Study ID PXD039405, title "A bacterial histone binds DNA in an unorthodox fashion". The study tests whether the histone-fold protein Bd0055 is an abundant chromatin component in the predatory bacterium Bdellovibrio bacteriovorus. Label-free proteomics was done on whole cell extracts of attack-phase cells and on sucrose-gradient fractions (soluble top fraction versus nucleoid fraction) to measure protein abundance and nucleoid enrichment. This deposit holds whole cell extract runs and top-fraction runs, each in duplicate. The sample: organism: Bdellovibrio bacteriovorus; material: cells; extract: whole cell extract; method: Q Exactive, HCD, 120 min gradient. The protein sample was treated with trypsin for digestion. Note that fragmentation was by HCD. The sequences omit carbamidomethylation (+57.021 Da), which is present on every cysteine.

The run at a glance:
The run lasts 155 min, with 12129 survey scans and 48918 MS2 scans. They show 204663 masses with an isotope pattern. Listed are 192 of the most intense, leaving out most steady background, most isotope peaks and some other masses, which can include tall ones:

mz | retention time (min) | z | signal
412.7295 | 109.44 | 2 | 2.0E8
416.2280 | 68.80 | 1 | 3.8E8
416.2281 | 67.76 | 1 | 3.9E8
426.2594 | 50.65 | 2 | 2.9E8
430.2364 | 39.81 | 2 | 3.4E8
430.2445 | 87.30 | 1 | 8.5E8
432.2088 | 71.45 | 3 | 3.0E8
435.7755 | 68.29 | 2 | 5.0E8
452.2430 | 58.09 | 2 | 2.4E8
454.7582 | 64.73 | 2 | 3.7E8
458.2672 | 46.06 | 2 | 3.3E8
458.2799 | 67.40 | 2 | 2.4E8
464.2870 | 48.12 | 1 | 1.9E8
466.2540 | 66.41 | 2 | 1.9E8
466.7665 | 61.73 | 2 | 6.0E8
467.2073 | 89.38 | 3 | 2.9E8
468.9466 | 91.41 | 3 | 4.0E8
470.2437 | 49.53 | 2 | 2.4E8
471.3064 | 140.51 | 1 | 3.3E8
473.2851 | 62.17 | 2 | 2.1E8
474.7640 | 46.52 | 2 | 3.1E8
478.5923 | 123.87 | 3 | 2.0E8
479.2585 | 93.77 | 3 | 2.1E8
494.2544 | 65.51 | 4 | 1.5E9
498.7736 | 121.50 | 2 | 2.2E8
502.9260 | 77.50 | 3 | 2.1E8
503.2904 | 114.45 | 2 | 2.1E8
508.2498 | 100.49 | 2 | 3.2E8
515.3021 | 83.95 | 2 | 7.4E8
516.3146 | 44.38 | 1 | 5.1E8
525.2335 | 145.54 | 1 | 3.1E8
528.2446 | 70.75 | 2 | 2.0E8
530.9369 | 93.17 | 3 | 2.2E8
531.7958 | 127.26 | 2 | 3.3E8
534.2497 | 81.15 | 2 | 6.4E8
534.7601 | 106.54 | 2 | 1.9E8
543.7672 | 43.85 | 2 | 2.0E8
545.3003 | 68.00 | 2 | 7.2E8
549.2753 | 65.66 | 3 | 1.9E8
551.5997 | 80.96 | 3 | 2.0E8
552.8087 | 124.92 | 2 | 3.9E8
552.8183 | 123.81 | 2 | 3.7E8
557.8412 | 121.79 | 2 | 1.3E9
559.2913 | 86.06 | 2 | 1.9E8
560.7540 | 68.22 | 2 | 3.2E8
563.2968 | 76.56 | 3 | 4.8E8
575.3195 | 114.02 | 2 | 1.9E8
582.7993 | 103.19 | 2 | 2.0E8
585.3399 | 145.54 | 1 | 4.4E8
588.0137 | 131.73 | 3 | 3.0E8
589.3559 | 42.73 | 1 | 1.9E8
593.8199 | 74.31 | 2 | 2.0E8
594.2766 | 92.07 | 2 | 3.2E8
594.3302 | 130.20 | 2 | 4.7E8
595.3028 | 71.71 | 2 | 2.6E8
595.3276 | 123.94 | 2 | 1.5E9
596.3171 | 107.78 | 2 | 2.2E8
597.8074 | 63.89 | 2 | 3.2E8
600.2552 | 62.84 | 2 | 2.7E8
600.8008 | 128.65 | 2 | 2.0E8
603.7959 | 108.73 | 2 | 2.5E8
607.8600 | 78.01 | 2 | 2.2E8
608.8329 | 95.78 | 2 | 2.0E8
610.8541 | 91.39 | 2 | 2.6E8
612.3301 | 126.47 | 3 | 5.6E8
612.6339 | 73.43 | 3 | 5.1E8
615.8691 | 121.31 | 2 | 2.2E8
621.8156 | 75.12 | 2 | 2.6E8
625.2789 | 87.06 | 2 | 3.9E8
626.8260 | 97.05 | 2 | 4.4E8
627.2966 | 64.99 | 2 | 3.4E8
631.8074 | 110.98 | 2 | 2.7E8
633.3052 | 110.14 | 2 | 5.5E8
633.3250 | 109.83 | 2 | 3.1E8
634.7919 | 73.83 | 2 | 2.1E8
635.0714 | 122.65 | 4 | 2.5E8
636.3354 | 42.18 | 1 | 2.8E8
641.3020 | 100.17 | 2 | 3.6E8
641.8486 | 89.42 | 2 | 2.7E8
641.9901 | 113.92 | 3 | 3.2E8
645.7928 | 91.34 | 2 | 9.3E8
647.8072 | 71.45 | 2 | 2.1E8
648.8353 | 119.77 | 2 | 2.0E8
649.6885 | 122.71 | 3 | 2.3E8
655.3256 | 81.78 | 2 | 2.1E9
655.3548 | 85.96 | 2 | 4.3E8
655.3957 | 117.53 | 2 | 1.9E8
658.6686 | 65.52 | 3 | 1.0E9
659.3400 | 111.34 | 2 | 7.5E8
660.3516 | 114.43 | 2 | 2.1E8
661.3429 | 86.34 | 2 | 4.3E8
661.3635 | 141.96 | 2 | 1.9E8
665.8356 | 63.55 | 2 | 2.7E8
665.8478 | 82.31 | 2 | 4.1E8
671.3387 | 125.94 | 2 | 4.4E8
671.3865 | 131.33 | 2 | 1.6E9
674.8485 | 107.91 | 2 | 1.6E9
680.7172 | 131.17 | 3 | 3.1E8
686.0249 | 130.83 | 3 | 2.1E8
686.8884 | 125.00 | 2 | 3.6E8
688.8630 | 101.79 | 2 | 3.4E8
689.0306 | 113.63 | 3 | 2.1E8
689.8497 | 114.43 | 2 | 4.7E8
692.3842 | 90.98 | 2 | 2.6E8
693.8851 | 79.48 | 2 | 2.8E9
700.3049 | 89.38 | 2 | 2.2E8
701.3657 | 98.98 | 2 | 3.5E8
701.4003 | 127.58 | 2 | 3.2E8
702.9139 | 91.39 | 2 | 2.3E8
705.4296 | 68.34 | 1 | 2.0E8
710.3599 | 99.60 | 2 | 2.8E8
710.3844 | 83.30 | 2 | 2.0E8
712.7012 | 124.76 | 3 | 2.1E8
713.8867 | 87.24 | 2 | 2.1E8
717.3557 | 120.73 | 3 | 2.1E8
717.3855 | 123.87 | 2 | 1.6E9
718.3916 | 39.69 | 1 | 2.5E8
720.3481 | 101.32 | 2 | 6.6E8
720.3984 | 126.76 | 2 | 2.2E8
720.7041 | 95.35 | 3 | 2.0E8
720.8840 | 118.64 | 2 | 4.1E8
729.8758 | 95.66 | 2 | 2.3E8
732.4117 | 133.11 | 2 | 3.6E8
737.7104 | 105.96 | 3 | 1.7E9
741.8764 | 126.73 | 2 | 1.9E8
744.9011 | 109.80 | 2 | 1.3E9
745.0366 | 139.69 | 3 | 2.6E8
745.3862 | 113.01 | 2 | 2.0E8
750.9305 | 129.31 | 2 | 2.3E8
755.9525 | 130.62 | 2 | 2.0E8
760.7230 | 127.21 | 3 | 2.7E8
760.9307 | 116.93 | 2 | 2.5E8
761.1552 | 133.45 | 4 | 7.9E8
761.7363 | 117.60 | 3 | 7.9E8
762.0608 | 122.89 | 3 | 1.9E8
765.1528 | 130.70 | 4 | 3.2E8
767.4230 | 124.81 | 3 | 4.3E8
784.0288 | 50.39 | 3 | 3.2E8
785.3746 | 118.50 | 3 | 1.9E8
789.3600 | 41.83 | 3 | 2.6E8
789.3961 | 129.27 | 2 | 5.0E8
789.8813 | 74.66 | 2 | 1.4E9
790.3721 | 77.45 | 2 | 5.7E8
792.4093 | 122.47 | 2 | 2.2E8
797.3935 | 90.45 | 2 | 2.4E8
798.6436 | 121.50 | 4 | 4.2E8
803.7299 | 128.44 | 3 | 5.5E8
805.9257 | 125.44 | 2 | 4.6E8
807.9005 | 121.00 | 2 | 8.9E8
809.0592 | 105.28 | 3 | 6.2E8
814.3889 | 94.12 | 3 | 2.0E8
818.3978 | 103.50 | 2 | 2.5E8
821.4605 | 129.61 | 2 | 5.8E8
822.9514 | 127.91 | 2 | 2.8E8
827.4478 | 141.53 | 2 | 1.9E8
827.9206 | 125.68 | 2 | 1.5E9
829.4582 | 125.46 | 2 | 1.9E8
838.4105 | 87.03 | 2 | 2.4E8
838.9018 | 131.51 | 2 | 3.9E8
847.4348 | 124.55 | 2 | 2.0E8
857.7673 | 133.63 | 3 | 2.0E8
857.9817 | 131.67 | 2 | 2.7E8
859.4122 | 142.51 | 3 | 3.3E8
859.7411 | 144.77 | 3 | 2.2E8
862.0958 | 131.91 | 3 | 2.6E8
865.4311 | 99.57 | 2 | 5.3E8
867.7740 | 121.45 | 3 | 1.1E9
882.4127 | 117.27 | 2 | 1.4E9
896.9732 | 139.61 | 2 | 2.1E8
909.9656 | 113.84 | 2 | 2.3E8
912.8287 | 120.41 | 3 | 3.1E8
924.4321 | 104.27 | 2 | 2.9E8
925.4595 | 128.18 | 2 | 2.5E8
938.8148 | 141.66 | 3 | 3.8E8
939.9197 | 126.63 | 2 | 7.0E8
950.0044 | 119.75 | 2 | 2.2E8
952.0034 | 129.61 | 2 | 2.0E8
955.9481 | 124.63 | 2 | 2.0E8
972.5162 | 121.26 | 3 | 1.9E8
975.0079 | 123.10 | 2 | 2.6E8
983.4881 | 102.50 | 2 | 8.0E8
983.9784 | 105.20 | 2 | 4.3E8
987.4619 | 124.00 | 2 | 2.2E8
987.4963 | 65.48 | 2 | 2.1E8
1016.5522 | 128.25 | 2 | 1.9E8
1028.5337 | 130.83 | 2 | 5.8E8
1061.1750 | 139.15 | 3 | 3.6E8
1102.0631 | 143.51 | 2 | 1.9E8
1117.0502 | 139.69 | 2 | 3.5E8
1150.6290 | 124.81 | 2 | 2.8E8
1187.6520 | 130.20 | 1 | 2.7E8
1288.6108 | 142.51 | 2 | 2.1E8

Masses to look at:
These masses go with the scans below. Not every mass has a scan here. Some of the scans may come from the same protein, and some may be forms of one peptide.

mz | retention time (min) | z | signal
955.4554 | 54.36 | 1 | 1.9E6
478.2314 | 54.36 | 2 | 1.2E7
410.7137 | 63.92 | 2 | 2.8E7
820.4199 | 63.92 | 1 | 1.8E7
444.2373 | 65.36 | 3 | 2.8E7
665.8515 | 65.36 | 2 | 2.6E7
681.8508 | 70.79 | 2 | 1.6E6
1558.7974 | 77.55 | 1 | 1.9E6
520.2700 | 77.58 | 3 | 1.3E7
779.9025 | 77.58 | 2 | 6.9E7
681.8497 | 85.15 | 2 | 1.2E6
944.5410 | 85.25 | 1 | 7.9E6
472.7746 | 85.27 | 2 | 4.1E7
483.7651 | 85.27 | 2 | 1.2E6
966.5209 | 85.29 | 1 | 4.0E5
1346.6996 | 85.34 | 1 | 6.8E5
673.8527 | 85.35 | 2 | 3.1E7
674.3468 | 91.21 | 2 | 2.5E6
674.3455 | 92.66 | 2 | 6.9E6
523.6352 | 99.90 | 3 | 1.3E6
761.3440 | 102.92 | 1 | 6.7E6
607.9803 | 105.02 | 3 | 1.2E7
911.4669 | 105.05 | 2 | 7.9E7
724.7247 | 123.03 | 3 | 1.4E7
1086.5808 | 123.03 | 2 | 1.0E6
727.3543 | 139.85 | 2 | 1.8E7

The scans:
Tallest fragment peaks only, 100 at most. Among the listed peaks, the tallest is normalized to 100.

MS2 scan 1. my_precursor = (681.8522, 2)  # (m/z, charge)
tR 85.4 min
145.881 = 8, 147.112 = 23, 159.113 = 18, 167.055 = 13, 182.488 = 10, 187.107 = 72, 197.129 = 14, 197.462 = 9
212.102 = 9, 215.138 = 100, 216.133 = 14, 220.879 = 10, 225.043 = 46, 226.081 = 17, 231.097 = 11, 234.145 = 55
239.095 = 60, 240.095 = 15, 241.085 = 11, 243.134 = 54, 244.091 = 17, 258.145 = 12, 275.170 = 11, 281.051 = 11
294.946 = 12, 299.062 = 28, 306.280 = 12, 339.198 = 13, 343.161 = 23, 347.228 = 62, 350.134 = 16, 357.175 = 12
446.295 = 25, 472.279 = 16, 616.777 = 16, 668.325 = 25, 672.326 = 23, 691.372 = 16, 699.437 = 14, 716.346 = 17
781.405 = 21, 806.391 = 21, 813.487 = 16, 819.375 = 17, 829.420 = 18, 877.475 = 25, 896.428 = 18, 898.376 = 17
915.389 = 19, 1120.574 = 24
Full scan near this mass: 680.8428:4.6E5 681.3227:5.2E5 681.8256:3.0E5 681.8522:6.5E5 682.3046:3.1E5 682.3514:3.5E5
Assignments: 147.11 (y1), 215.14 (a2), 216.13 (y2-18), 234.15 (y2), 243.13 (b2), 347.23 (y3), 357.18 (b3), 446.30 (y4), 699.44 (y7-64), 877.48 (y8), 1120.57 (y10)
Peptide matches: {"IENENGM[Oxidation]IVLSK": "99%"}
Source protein: Small ribosomal subunit protein bS1 (rpsA, Q6MP05)

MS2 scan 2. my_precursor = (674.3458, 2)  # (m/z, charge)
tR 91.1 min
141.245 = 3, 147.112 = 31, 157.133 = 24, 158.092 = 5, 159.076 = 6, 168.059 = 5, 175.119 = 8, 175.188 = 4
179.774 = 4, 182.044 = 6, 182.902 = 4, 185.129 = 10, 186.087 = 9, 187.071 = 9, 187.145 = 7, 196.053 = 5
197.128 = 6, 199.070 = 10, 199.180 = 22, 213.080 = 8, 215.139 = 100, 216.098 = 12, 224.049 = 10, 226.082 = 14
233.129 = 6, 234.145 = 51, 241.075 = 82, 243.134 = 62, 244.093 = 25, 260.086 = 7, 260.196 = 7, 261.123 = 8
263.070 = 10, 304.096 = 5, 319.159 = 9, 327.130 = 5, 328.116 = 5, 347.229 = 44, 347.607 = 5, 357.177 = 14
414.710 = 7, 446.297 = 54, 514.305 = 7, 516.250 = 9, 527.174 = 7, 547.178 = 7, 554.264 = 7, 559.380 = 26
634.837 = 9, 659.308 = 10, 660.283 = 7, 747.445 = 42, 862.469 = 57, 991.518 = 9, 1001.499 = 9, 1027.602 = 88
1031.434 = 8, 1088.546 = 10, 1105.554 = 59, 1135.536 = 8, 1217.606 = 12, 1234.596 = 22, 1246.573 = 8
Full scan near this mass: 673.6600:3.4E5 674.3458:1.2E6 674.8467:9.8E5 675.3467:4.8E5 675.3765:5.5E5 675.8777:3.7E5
Compared with scan 1, this peptide measures about 15.01 Da lighter. The peaks in common include that scan's b2, b3, y1, y2, y3 and y4. Moved by the same mass: scan 1's y8 to 862.47, y10 to 1105.55.
Assignments: 147.11 (y1), 215.14 (a2), 216.10 (EN-28 internal), 226.08 (EN-18 internal), 234.15 (y2), 243.13 (b2), 244.09 (EN internal), 304.10 (N[Deamidated]GM internal), 347.23 (y3), 357.18 (b3), 446.30 (y4), 559.38 (y5), 747.45 (y7), 862.47 (y8), 991.52 (y9), 1105.55 (y10), 1234.60 (y11)
Peptide matches: {"IENEN[Deamidated]GMIVLSK": "99%"}
Source protein: Small ribosomal subunit protein bS1 (rpsA, Q6MP05)

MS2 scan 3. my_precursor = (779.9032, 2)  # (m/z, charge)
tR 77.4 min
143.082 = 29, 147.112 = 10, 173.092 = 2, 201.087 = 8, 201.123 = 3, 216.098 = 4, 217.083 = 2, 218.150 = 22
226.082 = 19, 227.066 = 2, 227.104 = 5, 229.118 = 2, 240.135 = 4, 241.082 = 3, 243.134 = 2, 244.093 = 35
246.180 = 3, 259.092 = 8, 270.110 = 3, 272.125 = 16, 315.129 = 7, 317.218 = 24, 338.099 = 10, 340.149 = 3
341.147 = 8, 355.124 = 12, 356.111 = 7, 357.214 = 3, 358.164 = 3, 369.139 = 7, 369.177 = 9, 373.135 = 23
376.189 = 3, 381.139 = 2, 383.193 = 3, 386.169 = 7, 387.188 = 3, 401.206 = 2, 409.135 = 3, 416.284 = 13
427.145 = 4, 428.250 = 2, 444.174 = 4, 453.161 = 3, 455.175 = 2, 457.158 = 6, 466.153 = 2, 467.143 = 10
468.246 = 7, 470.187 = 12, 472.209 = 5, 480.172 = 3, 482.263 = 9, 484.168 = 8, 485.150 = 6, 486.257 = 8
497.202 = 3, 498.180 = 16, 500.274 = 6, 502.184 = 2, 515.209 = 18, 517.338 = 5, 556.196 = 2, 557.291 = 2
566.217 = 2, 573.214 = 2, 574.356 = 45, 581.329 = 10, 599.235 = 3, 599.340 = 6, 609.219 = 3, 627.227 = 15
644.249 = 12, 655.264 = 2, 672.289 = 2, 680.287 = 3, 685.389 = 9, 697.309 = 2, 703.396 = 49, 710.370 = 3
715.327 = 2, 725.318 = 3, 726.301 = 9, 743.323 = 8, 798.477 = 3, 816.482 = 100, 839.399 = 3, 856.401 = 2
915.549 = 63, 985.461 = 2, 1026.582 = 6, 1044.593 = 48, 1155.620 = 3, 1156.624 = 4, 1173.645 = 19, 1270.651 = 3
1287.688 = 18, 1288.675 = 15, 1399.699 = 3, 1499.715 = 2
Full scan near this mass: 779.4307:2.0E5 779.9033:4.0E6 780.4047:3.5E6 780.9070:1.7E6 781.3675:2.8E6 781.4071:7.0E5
Assignments: 143.08 (b2), 147.11 (y1), 173.09 (AE-28 internal), 201.09 (AE internal), 201.12 (y2-17), 216.10 (EN-28 internal), 218.15 (y2), 226.08 (EN-18 internal), 229.12 (EV internal), 241.08 (EE-18 internal), 243.13 (IE internal), 244.09 (EN internal), 259.09 (EE internal), 272.13 (b3), 315.13 (AEN internal), 317.22 (y3), 340.15 (EEV-18 internal), 355.12 (ENE-18 internal), 357.21 (GTVV internal), 358.16 (EEV internal), 369.14 (b4-17), 373.14 (ENE internal), 386.17 (b4), 387.19 (EGTV internal), 401.21 (IEGT internal), 416.28 (y4), 444.17 (AENE internal), 497.20 (b5-18), 498.18 (b5-17), 515.21 (b5), 517.34 (y5), 574.36 (y6), 627.23 (b6-17), 644.25 (b6), 685.39 (y7-18), 703.40 (y7), 715.33 (a7), 725.32 (b7-18), 726.30 (b7-17), 743.32 (b7), 798.48 (y8-18), 816.48 (y8), 856.40 (b8), 915.55 (y9), 985.46 (b9), 1026.58 (y10-18), 1044.59 (y10), 1155.62 (y11-18), 1156.62 (y11-17), 1173.65 (y11), 1270.65 (y12-17), 1287.69 (y12), 1399.70 (y13-17)
Peptide matches: {"AAENEEVIEGTVVAK": "99%"}
Source protein: Small ribosomal subunit protein bS1 (rpsA, Q6MP05)

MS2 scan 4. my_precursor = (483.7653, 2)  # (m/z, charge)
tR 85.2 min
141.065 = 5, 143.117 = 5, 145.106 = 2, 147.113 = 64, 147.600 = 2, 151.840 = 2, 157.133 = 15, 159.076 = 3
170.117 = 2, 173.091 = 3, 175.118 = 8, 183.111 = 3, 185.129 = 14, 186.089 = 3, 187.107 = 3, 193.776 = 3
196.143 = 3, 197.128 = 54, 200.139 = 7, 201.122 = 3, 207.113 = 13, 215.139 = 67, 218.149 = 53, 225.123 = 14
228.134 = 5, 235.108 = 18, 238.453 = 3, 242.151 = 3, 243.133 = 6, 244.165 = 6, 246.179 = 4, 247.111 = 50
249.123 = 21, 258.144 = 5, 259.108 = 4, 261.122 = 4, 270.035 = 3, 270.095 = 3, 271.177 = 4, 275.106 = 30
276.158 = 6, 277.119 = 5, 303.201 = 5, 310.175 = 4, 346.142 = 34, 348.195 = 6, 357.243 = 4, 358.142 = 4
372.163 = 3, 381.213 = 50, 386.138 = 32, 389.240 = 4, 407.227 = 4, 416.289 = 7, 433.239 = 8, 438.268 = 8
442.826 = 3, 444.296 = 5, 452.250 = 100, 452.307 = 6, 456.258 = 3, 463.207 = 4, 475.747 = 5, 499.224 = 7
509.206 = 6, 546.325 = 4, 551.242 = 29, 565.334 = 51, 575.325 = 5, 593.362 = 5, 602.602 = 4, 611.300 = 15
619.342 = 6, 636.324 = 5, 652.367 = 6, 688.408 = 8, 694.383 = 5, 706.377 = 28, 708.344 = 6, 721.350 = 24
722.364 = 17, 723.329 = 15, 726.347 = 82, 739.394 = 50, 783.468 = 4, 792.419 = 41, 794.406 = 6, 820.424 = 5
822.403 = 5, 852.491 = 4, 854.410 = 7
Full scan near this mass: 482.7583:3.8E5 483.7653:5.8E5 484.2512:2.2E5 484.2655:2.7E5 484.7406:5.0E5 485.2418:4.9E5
Assignments: 147.11 (y1), 200.14 (a3), 228.13 (b3), 246.18 (y2), 303.20 (y3), 416.29 (y4), 551.24 (b6), 652.37 (y6), 721.35 (b8), 722.36 (y7-17), 739.39 (y7), 792.42 (a9), 820.42 (b9), 852.49 (y8)
Peptide matches: {"GGLSVDIGVK with a sodium ion in place of a proton (+21.982 Da); the site is not settled": "90%"}
Source protein: Small ribosomal subunit protein bS1 (rpsA, Q6MP05)

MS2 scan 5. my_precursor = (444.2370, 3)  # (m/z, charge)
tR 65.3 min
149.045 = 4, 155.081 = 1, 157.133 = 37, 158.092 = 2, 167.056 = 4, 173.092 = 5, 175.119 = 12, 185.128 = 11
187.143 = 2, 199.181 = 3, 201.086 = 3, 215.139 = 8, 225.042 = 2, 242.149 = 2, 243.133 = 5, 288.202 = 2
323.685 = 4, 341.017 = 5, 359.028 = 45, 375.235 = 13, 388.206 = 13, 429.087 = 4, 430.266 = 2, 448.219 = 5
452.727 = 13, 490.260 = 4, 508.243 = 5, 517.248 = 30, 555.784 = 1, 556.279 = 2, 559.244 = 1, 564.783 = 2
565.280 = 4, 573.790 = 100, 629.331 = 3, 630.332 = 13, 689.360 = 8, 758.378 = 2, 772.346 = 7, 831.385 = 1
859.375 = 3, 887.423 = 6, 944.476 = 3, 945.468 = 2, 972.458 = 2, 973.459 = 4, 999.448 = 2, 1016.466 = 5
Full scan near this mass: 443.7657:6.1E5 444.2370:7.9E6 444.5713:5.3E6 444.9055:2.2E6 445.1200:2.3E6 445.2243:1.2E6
Assignments: 157.13 (a2), 158.09 (y1-17), 175.12 (y1), 185.13 (b2), 215.14 (LE-28 internal), 243.13 (LE internal), 288.20 (y2), 323.69 (y5(2+)), 375.24 (y3), 388.21 (y6(2+)), 452.73 (y7(2+)), 490.26 (y4), 508.24 (y8-18(2+)), 517.25 (y8(2+)), 564.78 (y9-18(2+)), 565.28 (y9-17(2+)), 573.79 (y9(2+)), 629.33 (y5-17), 630.33 (y10(2+)), 758.38 (y6-17), 887.42 (y7-17), 1016.47 (y8-17)
Peptide matches: {"ALLEEERDSLR": "99%"}
Source protein: Small ribosomal subunit protein bS1 (rpsA, Q6MP05)

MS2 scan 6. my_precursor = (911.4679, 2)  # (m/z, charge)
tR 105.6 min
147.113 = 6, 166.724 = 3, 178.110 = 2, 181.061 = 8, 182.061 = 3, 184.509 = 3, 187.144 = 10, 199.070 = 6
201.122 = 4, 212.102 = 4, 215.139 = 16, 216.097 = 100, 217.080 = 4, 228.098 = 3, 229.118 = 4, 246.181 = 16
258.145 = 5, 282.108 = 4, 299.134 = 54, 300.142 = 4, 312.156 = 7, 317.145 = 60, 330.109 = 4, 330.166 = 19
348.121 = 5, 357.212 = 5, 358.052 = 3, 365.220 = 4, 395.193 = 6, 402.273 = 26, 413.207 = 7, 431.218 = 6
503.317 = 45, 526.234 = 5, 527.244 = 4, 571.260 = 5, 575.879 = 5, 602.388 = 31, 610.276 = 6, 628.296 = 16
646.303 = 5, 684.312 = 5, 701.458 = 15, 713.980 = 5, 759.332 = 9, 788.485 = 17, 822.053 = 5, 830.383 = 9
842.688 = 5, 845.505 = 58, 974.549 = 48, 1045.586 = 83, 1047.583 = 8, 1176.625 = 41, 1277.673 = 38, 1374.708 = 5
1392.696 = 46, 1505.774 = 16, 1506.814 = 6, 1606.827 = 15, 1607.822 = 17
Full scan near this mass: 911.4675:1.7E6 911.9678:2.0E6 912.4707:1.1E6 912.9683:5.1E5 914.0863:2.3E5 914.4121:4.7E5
Assignments: 147.11 (y1), 187.14 (TL-28 internal), 199.07 (b2-17), 201.12 (VT internal), 215.14 (TL internal), 216.10 (b2), 217.08 (DT internal), 229.12 (LD internal), 246.18 (y2), 258.15 (VTG internal), 299.13 (b3-18), 312.16 (TLD-18 internal), 317.15 (b3), 330.11 (DTM-18 internal), 330.17 (TLD internal), 348.12 (DTM internal), 357.21 (VVTG internal), 402.27 (y4), 413.21 (b4-17), 503.32 (y5), 527.24 (b5-18), 602.39 (y6), 628.30 (b6-18), 646.30 (b6), 701.46 (y7), 759.33 (b7-18), 788.49 (y8), 845.51 (y9), 974.55 (y10), 1045.59 (y11), 1176.63 (y12), 1277.67 (y13), 1392.70 (y14), 1505.77 (y15), 1606.83 (y16), 1607.82 (y16 13C)
Peptide matches: {"SQTLDTMAEGSVVTGVVK": "99%"}
Source protein: Small ribosomal subunit protein bS1 (rpsA, Q6MP05)

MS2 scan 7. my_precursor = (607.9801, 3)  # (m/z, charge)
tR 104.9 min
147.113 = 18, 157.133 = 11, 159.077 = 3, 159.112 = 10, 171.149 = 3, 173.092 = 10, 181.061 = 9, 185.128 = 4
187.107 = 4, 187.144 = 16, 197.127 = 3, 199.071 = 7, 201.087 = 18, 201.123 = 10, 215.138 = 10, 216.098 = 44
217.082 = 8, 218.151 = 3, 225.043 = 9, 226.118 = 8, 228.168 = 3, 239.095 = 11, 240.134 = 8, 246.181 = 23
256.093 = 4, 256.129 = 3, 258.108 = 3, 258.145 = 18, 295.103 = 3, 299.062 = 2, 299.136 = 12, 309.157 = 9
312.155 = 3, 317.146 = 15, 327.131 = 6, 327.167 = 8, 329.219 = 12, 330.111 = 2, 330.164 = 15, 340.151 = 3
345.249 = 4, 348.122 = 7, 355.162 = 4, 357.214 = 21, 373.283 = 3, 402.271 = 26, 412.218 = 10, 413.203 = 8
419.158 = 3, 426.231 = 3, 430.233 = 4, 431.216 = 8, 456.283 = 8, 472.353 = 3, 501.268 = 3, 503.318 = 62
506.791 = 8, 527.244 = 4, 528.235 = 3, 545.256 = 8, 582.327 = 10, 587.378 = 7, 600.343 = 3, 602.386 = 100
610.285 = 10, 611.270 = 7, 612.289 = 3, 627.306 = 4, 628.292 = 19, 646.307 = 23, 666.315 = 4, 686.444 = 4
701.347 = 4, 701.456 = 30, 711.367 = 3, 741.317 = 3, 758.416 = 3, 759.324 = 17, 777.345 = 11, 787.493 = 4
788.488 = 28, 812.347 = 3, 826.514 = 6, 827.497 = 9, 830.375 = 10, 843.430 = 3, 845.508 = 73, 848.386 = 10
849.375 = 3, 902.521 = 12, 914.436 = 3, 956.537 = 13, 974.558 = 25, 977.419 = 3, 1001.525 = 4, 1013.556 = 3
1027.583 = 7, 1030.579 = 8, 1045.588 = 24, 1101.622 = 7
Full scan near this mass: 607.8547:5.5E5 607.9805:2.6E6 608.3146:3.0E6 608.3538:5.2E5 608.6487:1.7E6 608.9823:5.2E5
Same neutral mass as scan 6, in a different charge state. Recurring here: that scan's y4, y5, y6, y7, y8, y9, y10 and y11.
Assignments: 147.11 (y1), 159.08 (TG internal), 159.11 (SV-28 internal), 173.09 (AE-28 internal), 187.11 (SV internal), 187.14 (TL-28 internal), 197.13 (TL-18 internal), 199.07 (b2-17), 201.09 (AE internal), 201.12 (VT internal), 215.14 (TL internal), 216.10 (b2), 217.08 (DT internal), 228.17 (y2-18), 240.13 (VTG-18 internal), 246.18 (y2), 258.11 (AEG internal), 258.15 (VTG internal), 299.14 (b3-18), 312.16 (TLD-18 internal), 317.15 (b3), 330.11 (DTM-18 internal), 330.16 (TLD internal), 345.25 (y3), 348.12 (DTM internal), 357.21 (VVTG internal), 402.27 (y4), 412.22 (b4-18), 413.20 (b4-17), 419.16 (DTMA internal), 430.23 (b4), 431.22 (TLDT internal), 503.32 (y5), 527.24 (b5-18), 528.24 (b5-17), 545.26 (b5), 602.39 (y6), 628.29 (b6-18), 646.31 (b6), 701.46 (y7), 777.35 (b7), 788.49 (y8), 827.50 (y9-18), 830.38 (b8-18), 845.51 (y9), 848.39 (b8), 956.54 (y10-18), 974.56 (y10), 977.42 (b9), 1027.58 (y11-18), 1045.59 (y11)
Peptide matches: {"SQTLDTMAEGSVVTGVVK": "99%"}
Source protein: Small ribosomal subunit protein bS1 (rpsA, Q6MP05)

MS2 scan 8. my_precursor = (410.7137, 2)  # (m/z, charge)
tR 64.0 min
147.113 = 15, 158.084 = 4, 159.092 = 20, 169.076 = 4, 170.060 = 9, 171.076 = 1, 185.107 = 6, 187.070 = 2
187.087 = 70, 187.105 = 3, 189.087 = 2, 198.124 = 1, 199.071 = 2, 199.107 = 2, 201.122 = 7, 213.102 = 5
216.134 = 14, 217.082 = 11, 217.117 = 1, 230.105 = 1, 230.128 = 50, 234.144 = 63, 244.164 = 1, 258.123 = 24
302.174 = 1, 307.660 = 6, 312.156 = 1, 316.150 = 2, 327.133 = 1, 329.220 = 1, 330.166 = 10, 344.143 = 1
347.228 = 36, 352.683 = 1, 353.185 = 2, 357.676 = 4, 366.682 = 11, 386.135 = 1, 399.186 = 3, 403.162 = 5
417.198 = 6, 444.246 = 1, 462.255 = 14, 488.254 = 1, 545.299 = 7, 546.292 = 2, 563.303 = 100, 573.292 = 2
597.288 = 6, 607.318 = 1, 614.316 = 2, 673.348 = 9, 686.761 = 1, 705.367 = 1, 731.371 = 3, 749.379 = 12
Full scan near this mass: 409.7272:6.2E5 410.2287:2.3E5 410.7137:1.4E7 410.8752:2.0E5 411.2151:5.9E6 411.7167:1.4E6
Assignments: 147.11 (y1), 159.09 (Imm-W), 189.09 (TD-28 internal), 199.07 (TD-18 internal), 201.12 (IS internal), 216.13 (y2-18), 217.08 (TD internal), 217.12 (y2-17), 230.13 (a2), 234.14 (y2), 258.12 (b2), 312.16 (TDI-18 internal), 316.15 (DIS internal), 329.22 (y3-18), 330.17 (TDI internal), 347.23 (y3), 366.68 (y6-17(2+)), 403.16 (WTD internal), 417.20 (TDIS internal), 444.25 (y4-18), 462.26 (y4), 563.30 (y5), 731.37 (y6-18), 749.38 (y6)
Peptide matches: {"AWTDISK": "99%"}
Source protein: Small ribosomal subunit protein bS1 (rpsA, Q6MP05)

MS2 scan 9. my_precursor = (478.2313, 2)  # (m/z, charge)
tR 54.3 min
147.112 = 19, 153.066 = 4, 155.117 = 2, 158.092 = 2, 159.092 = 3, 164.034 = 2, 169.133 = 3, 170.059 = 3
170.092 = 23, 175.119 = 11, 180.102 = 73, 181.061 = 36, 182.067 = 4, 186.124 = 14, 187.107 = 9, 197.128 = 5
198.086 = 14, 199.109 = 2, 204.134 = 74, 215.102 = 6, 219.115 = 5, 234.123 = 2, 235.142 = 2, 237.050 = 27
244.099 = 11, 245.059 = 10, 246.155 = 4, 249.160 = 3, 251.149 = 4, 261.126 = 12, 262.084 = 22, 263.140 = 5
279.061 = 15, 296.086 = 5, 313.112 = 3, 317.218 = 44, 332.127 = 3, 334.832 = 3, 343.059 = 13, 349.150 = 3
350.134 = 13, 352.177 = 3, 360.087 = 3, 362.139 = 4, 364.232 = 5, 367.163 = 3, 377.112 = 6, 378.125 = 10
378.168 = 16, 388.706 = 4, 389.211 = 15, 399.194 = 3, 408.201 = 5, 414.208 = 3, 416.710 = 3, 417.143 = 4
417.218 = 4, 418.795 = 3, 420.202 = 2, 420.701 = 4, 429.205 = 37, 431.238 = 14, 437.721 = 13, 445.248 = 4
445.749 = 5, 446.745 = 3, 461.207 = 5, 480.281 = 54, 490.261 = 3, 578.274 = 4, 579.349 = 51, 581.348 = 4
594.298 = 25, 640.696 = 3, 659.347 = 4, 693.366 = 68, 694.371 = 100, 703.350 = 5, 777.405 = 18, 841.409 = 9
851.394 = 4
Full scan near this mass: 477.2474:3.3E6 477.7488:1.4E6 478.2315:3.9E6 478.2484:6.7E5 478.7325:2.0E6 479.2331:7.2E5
Assignments: 147.11 (y1), 186.12 (y2-18), 187.11 (y2-17), 198.09 (b2-64), 204.13 (y2), 245.06 (b2-17), 262.08 (b2), 313.11 (b3-64), 317.22 (y3), 360.09 (b3-17), 362.14 (M[Oxidation]DV internal), 377.11 (b3), 378.17 (DVY internal), 480.28 (y4), 579.35 (y5), 694.37 (y6), 841.41 (y7)
Peptide matches: {"NM[Oxidation]DVYLGK": "99%"}
Source protein: Small ribosomal subunit protein bS1 (rpsA, Q6MP05)

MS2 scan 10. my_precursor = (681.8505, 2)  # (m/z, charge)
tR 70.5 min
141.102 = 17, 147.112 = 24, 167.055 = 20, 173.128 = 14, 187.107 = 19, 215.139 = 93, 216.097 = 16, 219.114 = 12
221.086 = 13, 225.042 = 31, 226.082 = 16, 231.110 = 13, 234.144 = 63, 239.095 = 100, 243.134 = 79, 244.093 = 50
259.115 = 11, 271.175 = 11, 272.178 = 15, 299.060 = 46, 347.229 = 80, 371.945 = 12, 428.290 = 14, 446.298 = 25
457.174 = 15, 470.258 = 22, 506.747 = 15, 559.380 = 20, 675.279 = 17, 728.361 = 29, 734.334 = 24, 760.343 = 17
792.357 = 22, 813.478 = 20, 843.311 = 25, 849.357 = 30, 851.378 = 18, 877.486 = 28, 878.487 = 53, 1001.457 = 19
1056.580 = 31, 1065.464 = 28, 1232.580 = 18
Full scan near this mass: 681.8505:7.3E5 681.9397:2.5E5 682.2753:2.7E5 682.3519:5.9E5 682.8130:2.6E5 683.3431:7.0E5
Same precursor as scan 1, but 15 min earlier. The peaks in common include that scan's b2, y1, y2, y3, y4 and y8.
Assignments: 147.11 (y1), 215.14 (a2), 234.14 (y2), 243.13 (b2), 347.23 (y3), 428.29 (y4-18), 446.30 (y4), 559.38 (y5), 813.48 (y8-64), 877.49 (y8), 1232.58 (y11-17)
Peptide matches: {"IENENGM[Oxidation]IVLSK": "99%"}
Source protein: Small ribosomal subunit protein bS1 (rpsA, Q6MP05)

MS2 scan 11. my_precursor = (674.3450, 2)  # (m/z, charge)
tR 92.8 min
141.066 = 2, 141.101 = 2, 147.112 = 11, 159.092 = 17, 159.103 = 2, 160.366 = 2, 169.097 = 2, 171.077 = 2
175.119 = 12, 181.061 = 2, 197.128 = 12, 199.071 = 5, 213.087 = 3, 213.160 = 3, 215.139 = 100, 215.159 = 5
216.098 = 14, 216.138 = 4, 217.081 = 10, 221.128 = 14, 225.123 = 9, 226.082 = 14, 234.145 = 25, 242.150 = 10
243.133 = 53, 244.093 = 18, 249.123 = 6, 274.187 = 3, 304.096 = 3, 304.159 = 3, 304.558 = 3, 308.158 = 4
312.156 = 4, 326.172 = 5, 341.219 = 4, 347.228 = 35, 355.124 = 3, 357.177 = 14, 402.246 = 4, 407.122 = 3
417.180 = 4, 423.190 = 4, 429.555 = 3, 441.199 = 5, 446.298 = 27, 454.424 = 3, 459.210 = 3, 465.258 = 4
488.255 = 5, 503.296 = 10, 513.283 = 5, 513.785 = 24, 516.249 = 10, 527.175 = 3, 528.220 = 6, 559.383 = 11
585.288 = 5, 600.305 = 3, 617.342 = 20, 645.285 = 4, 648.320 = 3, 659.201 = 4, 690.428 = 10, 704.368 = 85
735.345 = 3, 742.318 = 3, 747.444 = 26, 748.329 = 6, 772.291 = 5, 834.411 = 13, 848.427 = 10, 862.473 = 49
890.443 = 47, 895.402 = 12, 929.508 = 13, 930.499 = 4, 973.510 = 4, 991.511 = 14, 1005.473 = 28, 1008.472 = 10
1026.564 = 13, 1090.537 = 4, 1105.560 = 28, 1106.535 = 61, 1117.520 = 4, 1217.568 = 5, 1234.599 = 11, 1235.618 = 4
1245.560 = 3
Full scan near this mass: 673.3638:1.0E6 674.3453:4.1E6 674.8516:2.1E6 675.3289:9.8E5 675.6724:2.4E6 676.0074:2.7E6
Same precursor as scan 2, but 2 min later. Recurring here: that scan's y3, y4, y5, y7, y8, y9, y10 and y11.
Assignments: 147.11 (y1), 213.16 (IV internal), 215.14 (a2), 216.10 (EN-28 internal), 216.14 (y2-18), 225.12 (b2-18), 226.08 (EN-18 internal), 234.15 (y2), 243.13 (b2), 244.09 (EN internal), 304.10 (N[Deamidated]GM internal), 347.23 (y3), 357.18 (b3), 417.18 (N[Deamidated]GMI internal), 446.30 (y4), 559.38 (y5), 690.43 (y6), 747.44 (y7), 772.29 (b7-17), 862.47 (y8), 973.51 (y9-18), 991.51 (y9), 1105.56 (y10), 1217.57 (y11-17), 1234.60 (y11)
Peptide matches: {"IENEN[Deamidated]GMIVLSK": "99%"}
Source protein: Small ribosomal subunit protein bS1 (rpsA, Q6MP05)

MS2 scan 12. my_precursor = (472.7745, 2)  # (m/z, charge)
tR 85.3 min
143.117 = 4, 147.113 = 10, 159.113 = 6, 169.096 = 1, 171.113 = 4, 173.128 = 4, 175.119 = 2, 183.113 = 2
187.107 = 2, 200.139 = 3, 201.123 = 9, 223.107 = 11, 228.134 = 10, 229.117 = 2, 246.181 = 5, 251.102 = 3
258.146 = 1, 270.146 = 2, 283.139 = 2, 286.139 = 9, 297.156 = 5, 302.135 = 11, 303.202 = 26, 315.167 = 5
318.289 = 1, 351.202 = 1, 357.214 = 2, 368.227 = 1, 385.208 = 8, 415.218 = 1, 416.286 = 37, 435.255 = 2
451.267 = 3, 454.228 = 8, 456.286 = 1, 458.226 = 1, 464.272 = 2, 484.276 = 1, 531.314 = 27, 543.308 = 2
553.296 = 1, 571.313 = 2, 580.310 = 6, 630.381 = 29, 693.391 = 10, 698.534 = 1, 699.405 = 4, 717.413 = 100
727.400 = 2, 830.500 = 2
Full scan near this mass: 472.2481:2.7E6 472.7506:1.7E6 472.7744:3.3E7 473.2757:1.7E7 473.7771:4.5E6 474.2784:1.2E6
Relative to scan 4, this peptide measures about 21.98 Da lighter. The peaks in common include scan 4's b3, y1, y2, y3 and y4. Moved by the same mass: scan 4's y6 to 630.38, y7 to 717.41, y8 to 830.50.
Assignments: 143.12 (GL-28 internal), 147.11 (y1), 159.11 (SV-28 internal), 169.10 (SV-18 internal), 171.11 (GL internal), 173.13 (LS-28 internal), 183.11 (LS-18 internal), 187.11 (SV internal), 200.14 (a3), 201.12 (LS internal), 228.13 (b3), 229.12 (DI internal), 246.18 (y2), 258.15 (GLS internal), 286.14 (DIG internal), 297.16 (b4-18), 302.14 (SVD internal), 303.20 (y3), 315.17 (b4), 357.21 (GLSV internal), 385.21 (VDIG internal), 415.22 (LSVD internal), 416.29 (y4), 435.26 (y9-18(2+)), 531.31 (y5), 630.38 (y6), 699.41 (y7-18), 717.41 (y7), 830.50 (y8)
Peptide matches: {"GGLSVDIGVK": "99%"}
Source protein: Small ribosomal subunit protein bS1 (rpsA, Q6MP05)

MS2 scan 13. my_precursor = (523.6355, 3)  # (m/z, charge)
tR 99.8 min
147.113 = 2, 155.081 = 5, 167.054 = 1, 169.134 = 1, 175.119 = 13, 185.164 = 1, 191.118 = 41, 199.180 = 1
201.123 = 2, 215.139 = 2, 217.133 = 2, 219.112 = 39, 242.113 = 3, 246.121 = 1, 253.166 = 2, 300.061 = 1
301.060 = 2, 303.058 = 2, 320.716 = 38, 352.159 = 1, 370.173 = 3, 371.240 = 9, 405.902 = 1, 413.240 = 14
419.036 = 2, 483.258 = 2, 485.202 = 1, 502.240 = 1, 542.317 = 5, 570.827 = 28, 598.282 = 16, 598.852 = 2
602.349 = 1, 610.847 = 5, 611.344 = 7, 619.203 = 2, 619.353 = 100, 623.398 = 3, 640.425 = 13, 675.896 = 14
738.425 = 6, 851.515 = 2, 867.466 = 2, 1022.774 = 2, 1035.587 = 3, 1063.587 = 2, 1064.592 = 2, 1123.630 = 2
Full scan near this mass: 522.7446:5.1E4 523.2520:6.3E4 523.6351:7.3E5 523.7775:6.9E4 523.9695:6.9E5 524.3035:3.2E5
Assignments: 155.08 (PG internal), 175.12 (y1), 191.12 (a2), 219.11 (b2), 242.11 (PGS internal), 320.72 (y5(2+)), 370.17 (PGSQ internal), 371.24 (y3), 413.24 (y11(3+)), 483.26 (PGSQI internal), 542.32 (y9(2+)), 570.83 (y10(2+)), 598.28 (PGSQID internal), 610.85 (y11-17(2+)), 611.34 (y11-17(2+) 13C), 619.35 (y11(2+)), 623.40 (y5-17), 640.43 (y5), 675.90 (y12(2+)), 738.43 (y6-17), 851.52 (y7-17), 1123.63 (y10-17)
Peptide matches: {"AFLPGSQIDLRPVR": "99%"}
Source protein: Small ribosomal subunit protein bS1 (rpsA, Q6MP05)

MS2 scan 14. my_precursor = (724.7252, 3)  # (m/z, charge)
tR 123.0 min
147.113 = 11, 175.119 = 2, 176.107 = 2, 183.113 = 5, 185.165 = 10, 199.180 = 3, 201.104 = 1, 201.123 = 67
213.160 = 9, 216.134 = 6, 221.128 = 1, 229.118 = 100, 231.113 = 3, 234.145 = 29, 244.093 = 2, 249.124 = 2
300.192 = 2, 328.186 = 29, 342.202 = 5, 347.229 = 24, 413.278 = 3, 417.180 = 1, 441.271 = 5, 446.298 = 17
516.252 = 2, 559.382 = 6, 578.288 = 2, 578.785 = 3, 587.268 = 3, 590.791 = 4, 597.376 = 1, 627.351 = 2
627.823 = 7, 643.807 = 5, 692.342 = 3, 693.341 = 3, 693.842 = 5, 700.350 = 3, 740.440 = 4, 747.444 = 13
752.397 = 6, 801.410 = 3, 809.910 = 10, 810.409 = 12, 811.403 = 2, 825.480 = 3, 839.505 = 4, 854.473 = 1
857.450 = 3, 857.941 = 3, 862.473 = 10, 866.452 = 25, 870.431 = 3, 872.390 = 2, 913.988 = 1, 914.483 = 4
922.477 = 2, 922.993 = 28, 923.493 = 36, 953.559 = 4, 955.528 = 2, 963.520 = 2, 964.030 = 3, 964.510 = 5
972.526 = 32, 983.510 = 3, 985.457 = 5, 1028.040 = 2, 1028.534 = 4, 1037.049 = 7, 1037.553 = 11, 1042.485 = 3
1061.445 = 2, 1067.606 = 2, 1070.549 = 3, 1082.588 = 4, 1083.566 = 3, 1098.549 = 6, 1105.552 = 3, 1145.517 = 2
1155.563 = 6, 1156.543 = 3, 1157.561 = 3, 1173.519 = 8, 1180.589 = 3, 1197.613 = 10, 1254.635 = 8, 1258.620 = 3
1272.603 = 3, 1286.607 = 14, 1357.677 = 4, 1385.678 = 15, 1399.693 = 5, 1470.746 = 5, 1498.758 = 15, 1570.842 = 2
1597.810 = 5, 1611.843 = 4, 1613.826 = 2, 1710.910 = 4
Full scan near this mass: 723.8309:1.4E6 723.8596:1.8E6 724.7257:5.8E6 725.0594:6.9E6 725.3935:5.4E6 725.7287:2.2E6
Against scan 2, this peptide measures about 824.48 Da heavier. Recurring here: that scan's y1, y2, y3, y4, y5, y7, y8 and y10. Shifted by that mass: that scan's b2 to 1067.61 (b9 here).
Assignments: 147.11 (y1), 185.17 (VL-28 internal), 201.12 (a2), 213.16 (VL internal), 216.13 (y2-18), 229.12 (b2), 234.15 (y2), 244.09 (EN internal), 300.19 (a3), 328.19 (b3), 342.20 (EVL internal), 347.23 (y3), 413.28 (a4), 417.18 (N[Deamidated]GMI internal), 441.27 (b4), 446.30 (y4), 559.38 (y5), 747.44 (y7), 752.40 (y13(2+)), 809.91 (y14(2+)), 810.41 (y14(2+) 13C), 825.48 (b7), 857.45 (y15-18(2+)), 857.94 (y15-17(2+)), 862.47 (y8), 866.45 (y15(2+)), 913.99 (y16-18(2+)), 914.48 (y16-17(2+)), 922.99 (y16(2+)), 923.49 (y16(2+) 13C), 963.52 (y17-18(2+)), 964.03 (y17-18(2+) 13C), 972.53 (y17(2+)), 1028.04 (y18-18(2+)), 1028.53 (y18-17(2+)), 1037.05 (y18(2+)), 1037.55 (y18(2+) 13C), 1067.61 (b9), 1105.55 (y10)
Peptide matches: {"VEVLIDRIENEN[Deamidated]GMIVLSK": "99%"}
Source protein: Small ribosomal subunit protein bS1 (rpsA, Q6MP05)

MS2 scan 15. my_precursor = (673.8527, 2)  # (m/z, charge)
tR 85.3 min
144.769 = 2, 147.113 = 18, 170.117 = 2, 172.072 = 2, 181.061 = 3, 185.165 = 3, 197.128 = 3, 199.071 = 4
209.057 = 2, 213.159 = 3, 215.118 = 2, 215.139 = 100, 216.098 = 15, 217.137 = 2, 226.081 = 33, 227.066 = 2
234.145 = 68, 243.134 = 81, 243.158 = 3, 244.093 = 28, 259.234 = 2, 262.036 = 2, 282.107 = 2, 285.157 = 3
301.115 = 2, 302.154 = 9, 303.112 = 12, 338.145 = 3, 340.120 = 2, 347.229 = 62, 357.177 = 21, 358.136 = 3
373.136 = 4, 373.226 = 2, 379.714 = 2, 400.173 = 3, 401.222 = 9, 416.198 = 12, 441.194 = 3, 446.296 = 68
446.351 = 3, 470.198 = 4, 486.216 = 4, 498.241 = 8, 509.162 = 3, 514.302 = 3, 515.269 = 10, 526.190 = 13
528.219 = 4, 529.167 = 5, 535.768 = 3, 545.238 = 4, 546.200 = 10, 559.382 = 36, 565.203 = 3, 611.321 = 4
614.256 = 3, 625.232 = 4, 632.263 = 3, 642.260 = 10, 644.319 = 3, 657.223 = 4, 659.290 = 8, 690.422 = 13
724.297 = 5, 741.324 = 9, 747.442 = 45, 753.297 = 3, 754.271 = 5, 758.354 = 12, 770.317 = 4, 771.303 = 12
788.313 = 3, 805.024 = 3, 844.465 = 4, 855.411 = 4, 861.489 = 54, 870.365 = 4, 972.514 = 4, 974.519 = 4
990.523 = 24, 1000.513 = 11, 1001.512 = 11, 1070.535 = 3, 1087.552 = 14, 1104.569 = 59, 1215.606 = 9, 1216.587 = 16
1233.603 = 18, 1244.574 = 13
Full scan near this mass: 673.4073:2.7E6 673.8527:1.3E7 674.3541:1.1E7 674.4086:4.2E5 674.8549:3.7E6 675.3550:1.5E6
Compared with scan 11, this peptide measures about 0.98 Da lighter. The peaks in common include that scan's b3, y1, y2, y3, y4, y5, y6 and y7. Shifted by that mass: that scan's y8 to 861.49, y9 to 990.52, y10 to 1104.57, y11 to 1233.60.
Assignments: 147.11 (y1), 172.07 (NG internal), 185.17 (IV-28 internal), 213.16 (IV internal), 215.14 (a2), 216.10 (EN-28 internal), 226.08 (EN-18 internal), 234.15 (y2), 243.13 (b2), 244.09 (EN internal), 301.12 (ENG internal), 302.15 (GMI internal), 303.11 (NGM internal), 347.23 (y3), 357.18 (b3), 358.14 (NEN internal), 373.14 (ENE internal), 401.22 (GMIV internal), 416.20 (NGMI internal), 446.30 (y4), 486.22 (b4), 559.38 (y5), 690.42 (y6), 747.44 (y7), 770.32 (b7-18), 771.30 (b7-17), 844.47 (y8-17), 861.49 (y8), 972.51 (y9-18), 990.52 (y9), 1087.55 (y10-17), 1104.57 (y10), 1215.61 (y11-18), 1216.59 (y11-17), 1233.60 (y11)
Peptide matches: {"IENENGMIVLSK": "99%"}
Source protein: Small ribosomal subunit protein bS1 (rpsA, Q6MP05)

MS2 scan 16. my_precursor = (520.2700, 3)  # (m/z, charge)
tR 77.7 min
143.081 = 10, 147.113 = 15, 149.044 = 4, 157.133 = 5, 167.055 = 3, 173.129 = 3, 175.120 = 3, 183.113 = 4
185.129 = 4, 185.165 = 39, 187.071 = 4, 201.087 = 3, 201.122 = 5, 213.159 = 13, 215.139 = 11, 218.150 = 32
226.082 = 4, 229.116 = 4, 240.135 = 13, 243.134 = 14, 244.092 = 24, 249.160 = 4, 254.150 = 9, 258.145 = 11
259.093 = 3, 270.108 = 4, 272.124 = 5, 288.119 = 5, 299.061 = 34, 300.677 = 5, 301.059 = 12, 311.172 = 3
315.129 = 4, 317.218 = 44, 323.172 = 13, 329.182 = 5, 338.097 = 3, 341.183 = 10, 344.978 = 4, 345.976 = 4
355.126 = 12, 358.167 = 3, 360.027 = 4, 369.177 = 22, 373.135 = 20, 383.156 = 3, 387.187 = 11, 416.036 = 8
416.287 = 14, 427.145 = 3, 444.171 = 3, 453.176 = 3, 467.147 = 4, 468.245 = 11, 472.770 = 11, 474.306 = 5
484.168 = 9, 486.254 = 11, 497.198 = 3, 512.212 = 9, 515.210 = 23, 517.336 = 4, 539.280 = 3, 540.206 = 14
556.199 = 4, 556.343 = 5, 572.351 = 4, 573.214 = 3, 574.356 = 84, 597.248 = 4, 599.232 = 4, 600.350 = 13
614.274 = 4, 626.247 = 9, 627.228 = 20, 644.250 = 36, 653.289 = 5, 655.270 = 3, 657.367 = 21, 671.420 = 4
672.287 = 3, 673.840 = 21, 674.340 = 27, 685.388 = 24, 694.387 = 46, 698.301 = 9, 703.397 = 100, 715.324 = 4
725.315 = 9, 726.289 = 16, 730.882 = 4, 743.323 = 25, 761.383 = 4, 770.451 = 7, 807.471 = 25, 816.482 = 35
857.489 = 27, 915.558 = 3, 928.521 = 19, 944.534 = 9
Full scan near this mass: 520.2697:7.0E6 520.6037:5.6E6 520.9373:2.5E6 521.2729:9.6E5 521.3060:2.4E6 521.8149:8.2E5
The same neutral mass as scan 3, at another charge and at about the same time. Shared peaks include that scan's y2, y3, y4, y5, y6, y7, y8 and y9.
Assignments: 143.08 (b2), 147.11 (y1), 185.17 (VI-28 internal), 187.07 (EG internal), 201.09 (AE internal), 201.12 (y2-17), 213.16 (VI internal), 215.14 (IE-28 internal), 218.15 (y2), 226.08 (EN-18 internal), 229.12 (EV internal), 240.14 (GTV-18 internal), 243.13 (IE internal), 244.09 (EN internal), 258.15 (GTV internal), 259.09 (EE internal), 270.11 (EGT-18 internal), 272.12 (b3), 288.12 (EGT internal), 315.13 (AEN internal), 317.22 (y3), 355.13 (ENE-18 internal), 373.14 (ENE internal), 387.19 (EGTV internal), 416.29 (y4), 444.17 (AENE internal), 497.20 (b5-18), 515.21 (b5), 517.34 (y5), 556.34 (y6-18), 574.36 (y6), 626.25 (b6-18), 627.23 (b6-17), 644.25 (b6), 685.39 (y7-18), 703.40 (y7), 715.32 (a7), 725.32 (b7-18), 726.29 (b7-17), 743.32 (b7), 816.48 (y8), 915.56 (y9)
Peptide matches: {"AAENEEVIEGTVVAK": "99%"}
Source protein: Small ribosomal subunit protein bS1 (rpsA, Q6MP05)

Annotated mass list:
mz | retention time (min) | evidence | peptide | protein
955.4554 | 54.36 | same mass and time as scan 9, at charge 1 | NM[Oxidation]DVYLGK | rpsA
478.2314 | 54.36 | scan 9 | NM[Oxidation]DVYLGK | rpsA
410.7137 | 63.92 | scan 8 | AWTDISK | rpsA
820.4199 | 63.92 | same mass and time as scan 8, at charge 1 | AWTDISK | rpsA
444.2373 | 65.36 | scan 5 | ALLEEERDSLR | rpsA
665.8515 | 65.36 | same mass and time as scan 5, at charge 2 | ALLEEERDSLR | rpsA
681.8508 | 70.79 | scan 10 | IENENGM[Oxidation]IVLSK | rpsA
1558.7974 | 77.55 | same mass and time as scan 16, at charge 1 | AAENEEVIEGTVVAK | rpsA
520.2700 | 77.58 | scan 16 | AAENEEVIEGTVVAK | rpsA
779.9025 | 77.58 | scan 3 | AAENEEVIEGTVVAK | rpsA
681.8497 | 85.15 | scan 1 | IENENGM[Oxidation]IVLSK | rpsA
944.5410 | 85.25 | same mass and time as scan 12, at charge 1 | GGLSVDIGVK | rpsA
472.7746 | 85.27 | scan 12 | GGLSVDIGVK | rpsA
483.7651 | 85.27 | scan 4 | GGLSVDIGVK + a sodium ion in place of a proton (+21.982 Da) (site open) | rpsA
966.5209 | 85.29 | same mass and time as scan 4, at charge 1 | GGLSVDIGVK + a sodium ion in place of a proton (+21.982 Da) (site open) | rpsA
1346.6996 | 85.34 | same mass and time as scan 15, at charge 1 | IENENGMIVLSK | rpsA
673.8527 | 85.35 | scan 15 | IENENGMIVLSK | rpsA
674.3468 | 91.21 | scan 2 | IENEN[Deamidated]GMIVLSK | rpsA
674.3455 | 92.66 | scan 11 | IENEN[Deamidated]GMIVLSK | rpsA
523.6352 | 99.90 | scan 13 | AFLPGSQIDLRPVR | rpsA
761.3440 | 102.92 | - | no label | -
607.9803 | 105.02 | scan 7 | SQTLDTMAEGSVVTGVVK | rpsA
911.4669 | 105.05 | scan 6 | SQTLDTMAEGSVVTGVVK | rpsA
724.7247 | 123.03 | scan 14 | VEVLIDRIENEN[Deamidated]GMIVLSK | rpsA
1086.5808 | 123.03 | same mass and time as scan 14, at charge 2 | VEVLIDRIENEN[Deamidated]GMIVLSK | rpsA
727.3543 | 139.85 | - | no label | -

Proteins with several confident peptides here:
- Scans 1, 2, 3, 4, 5, 6, 7, 8, 9, 10, 11, 12, 13, 14, 15 and 16: 9 peptides of Small ribosomal subunit protein bS1 (rpsA, Q6MP05). These scans cover residues 102-120, 128-149, 152-183 and 205-233 of its 595 residues.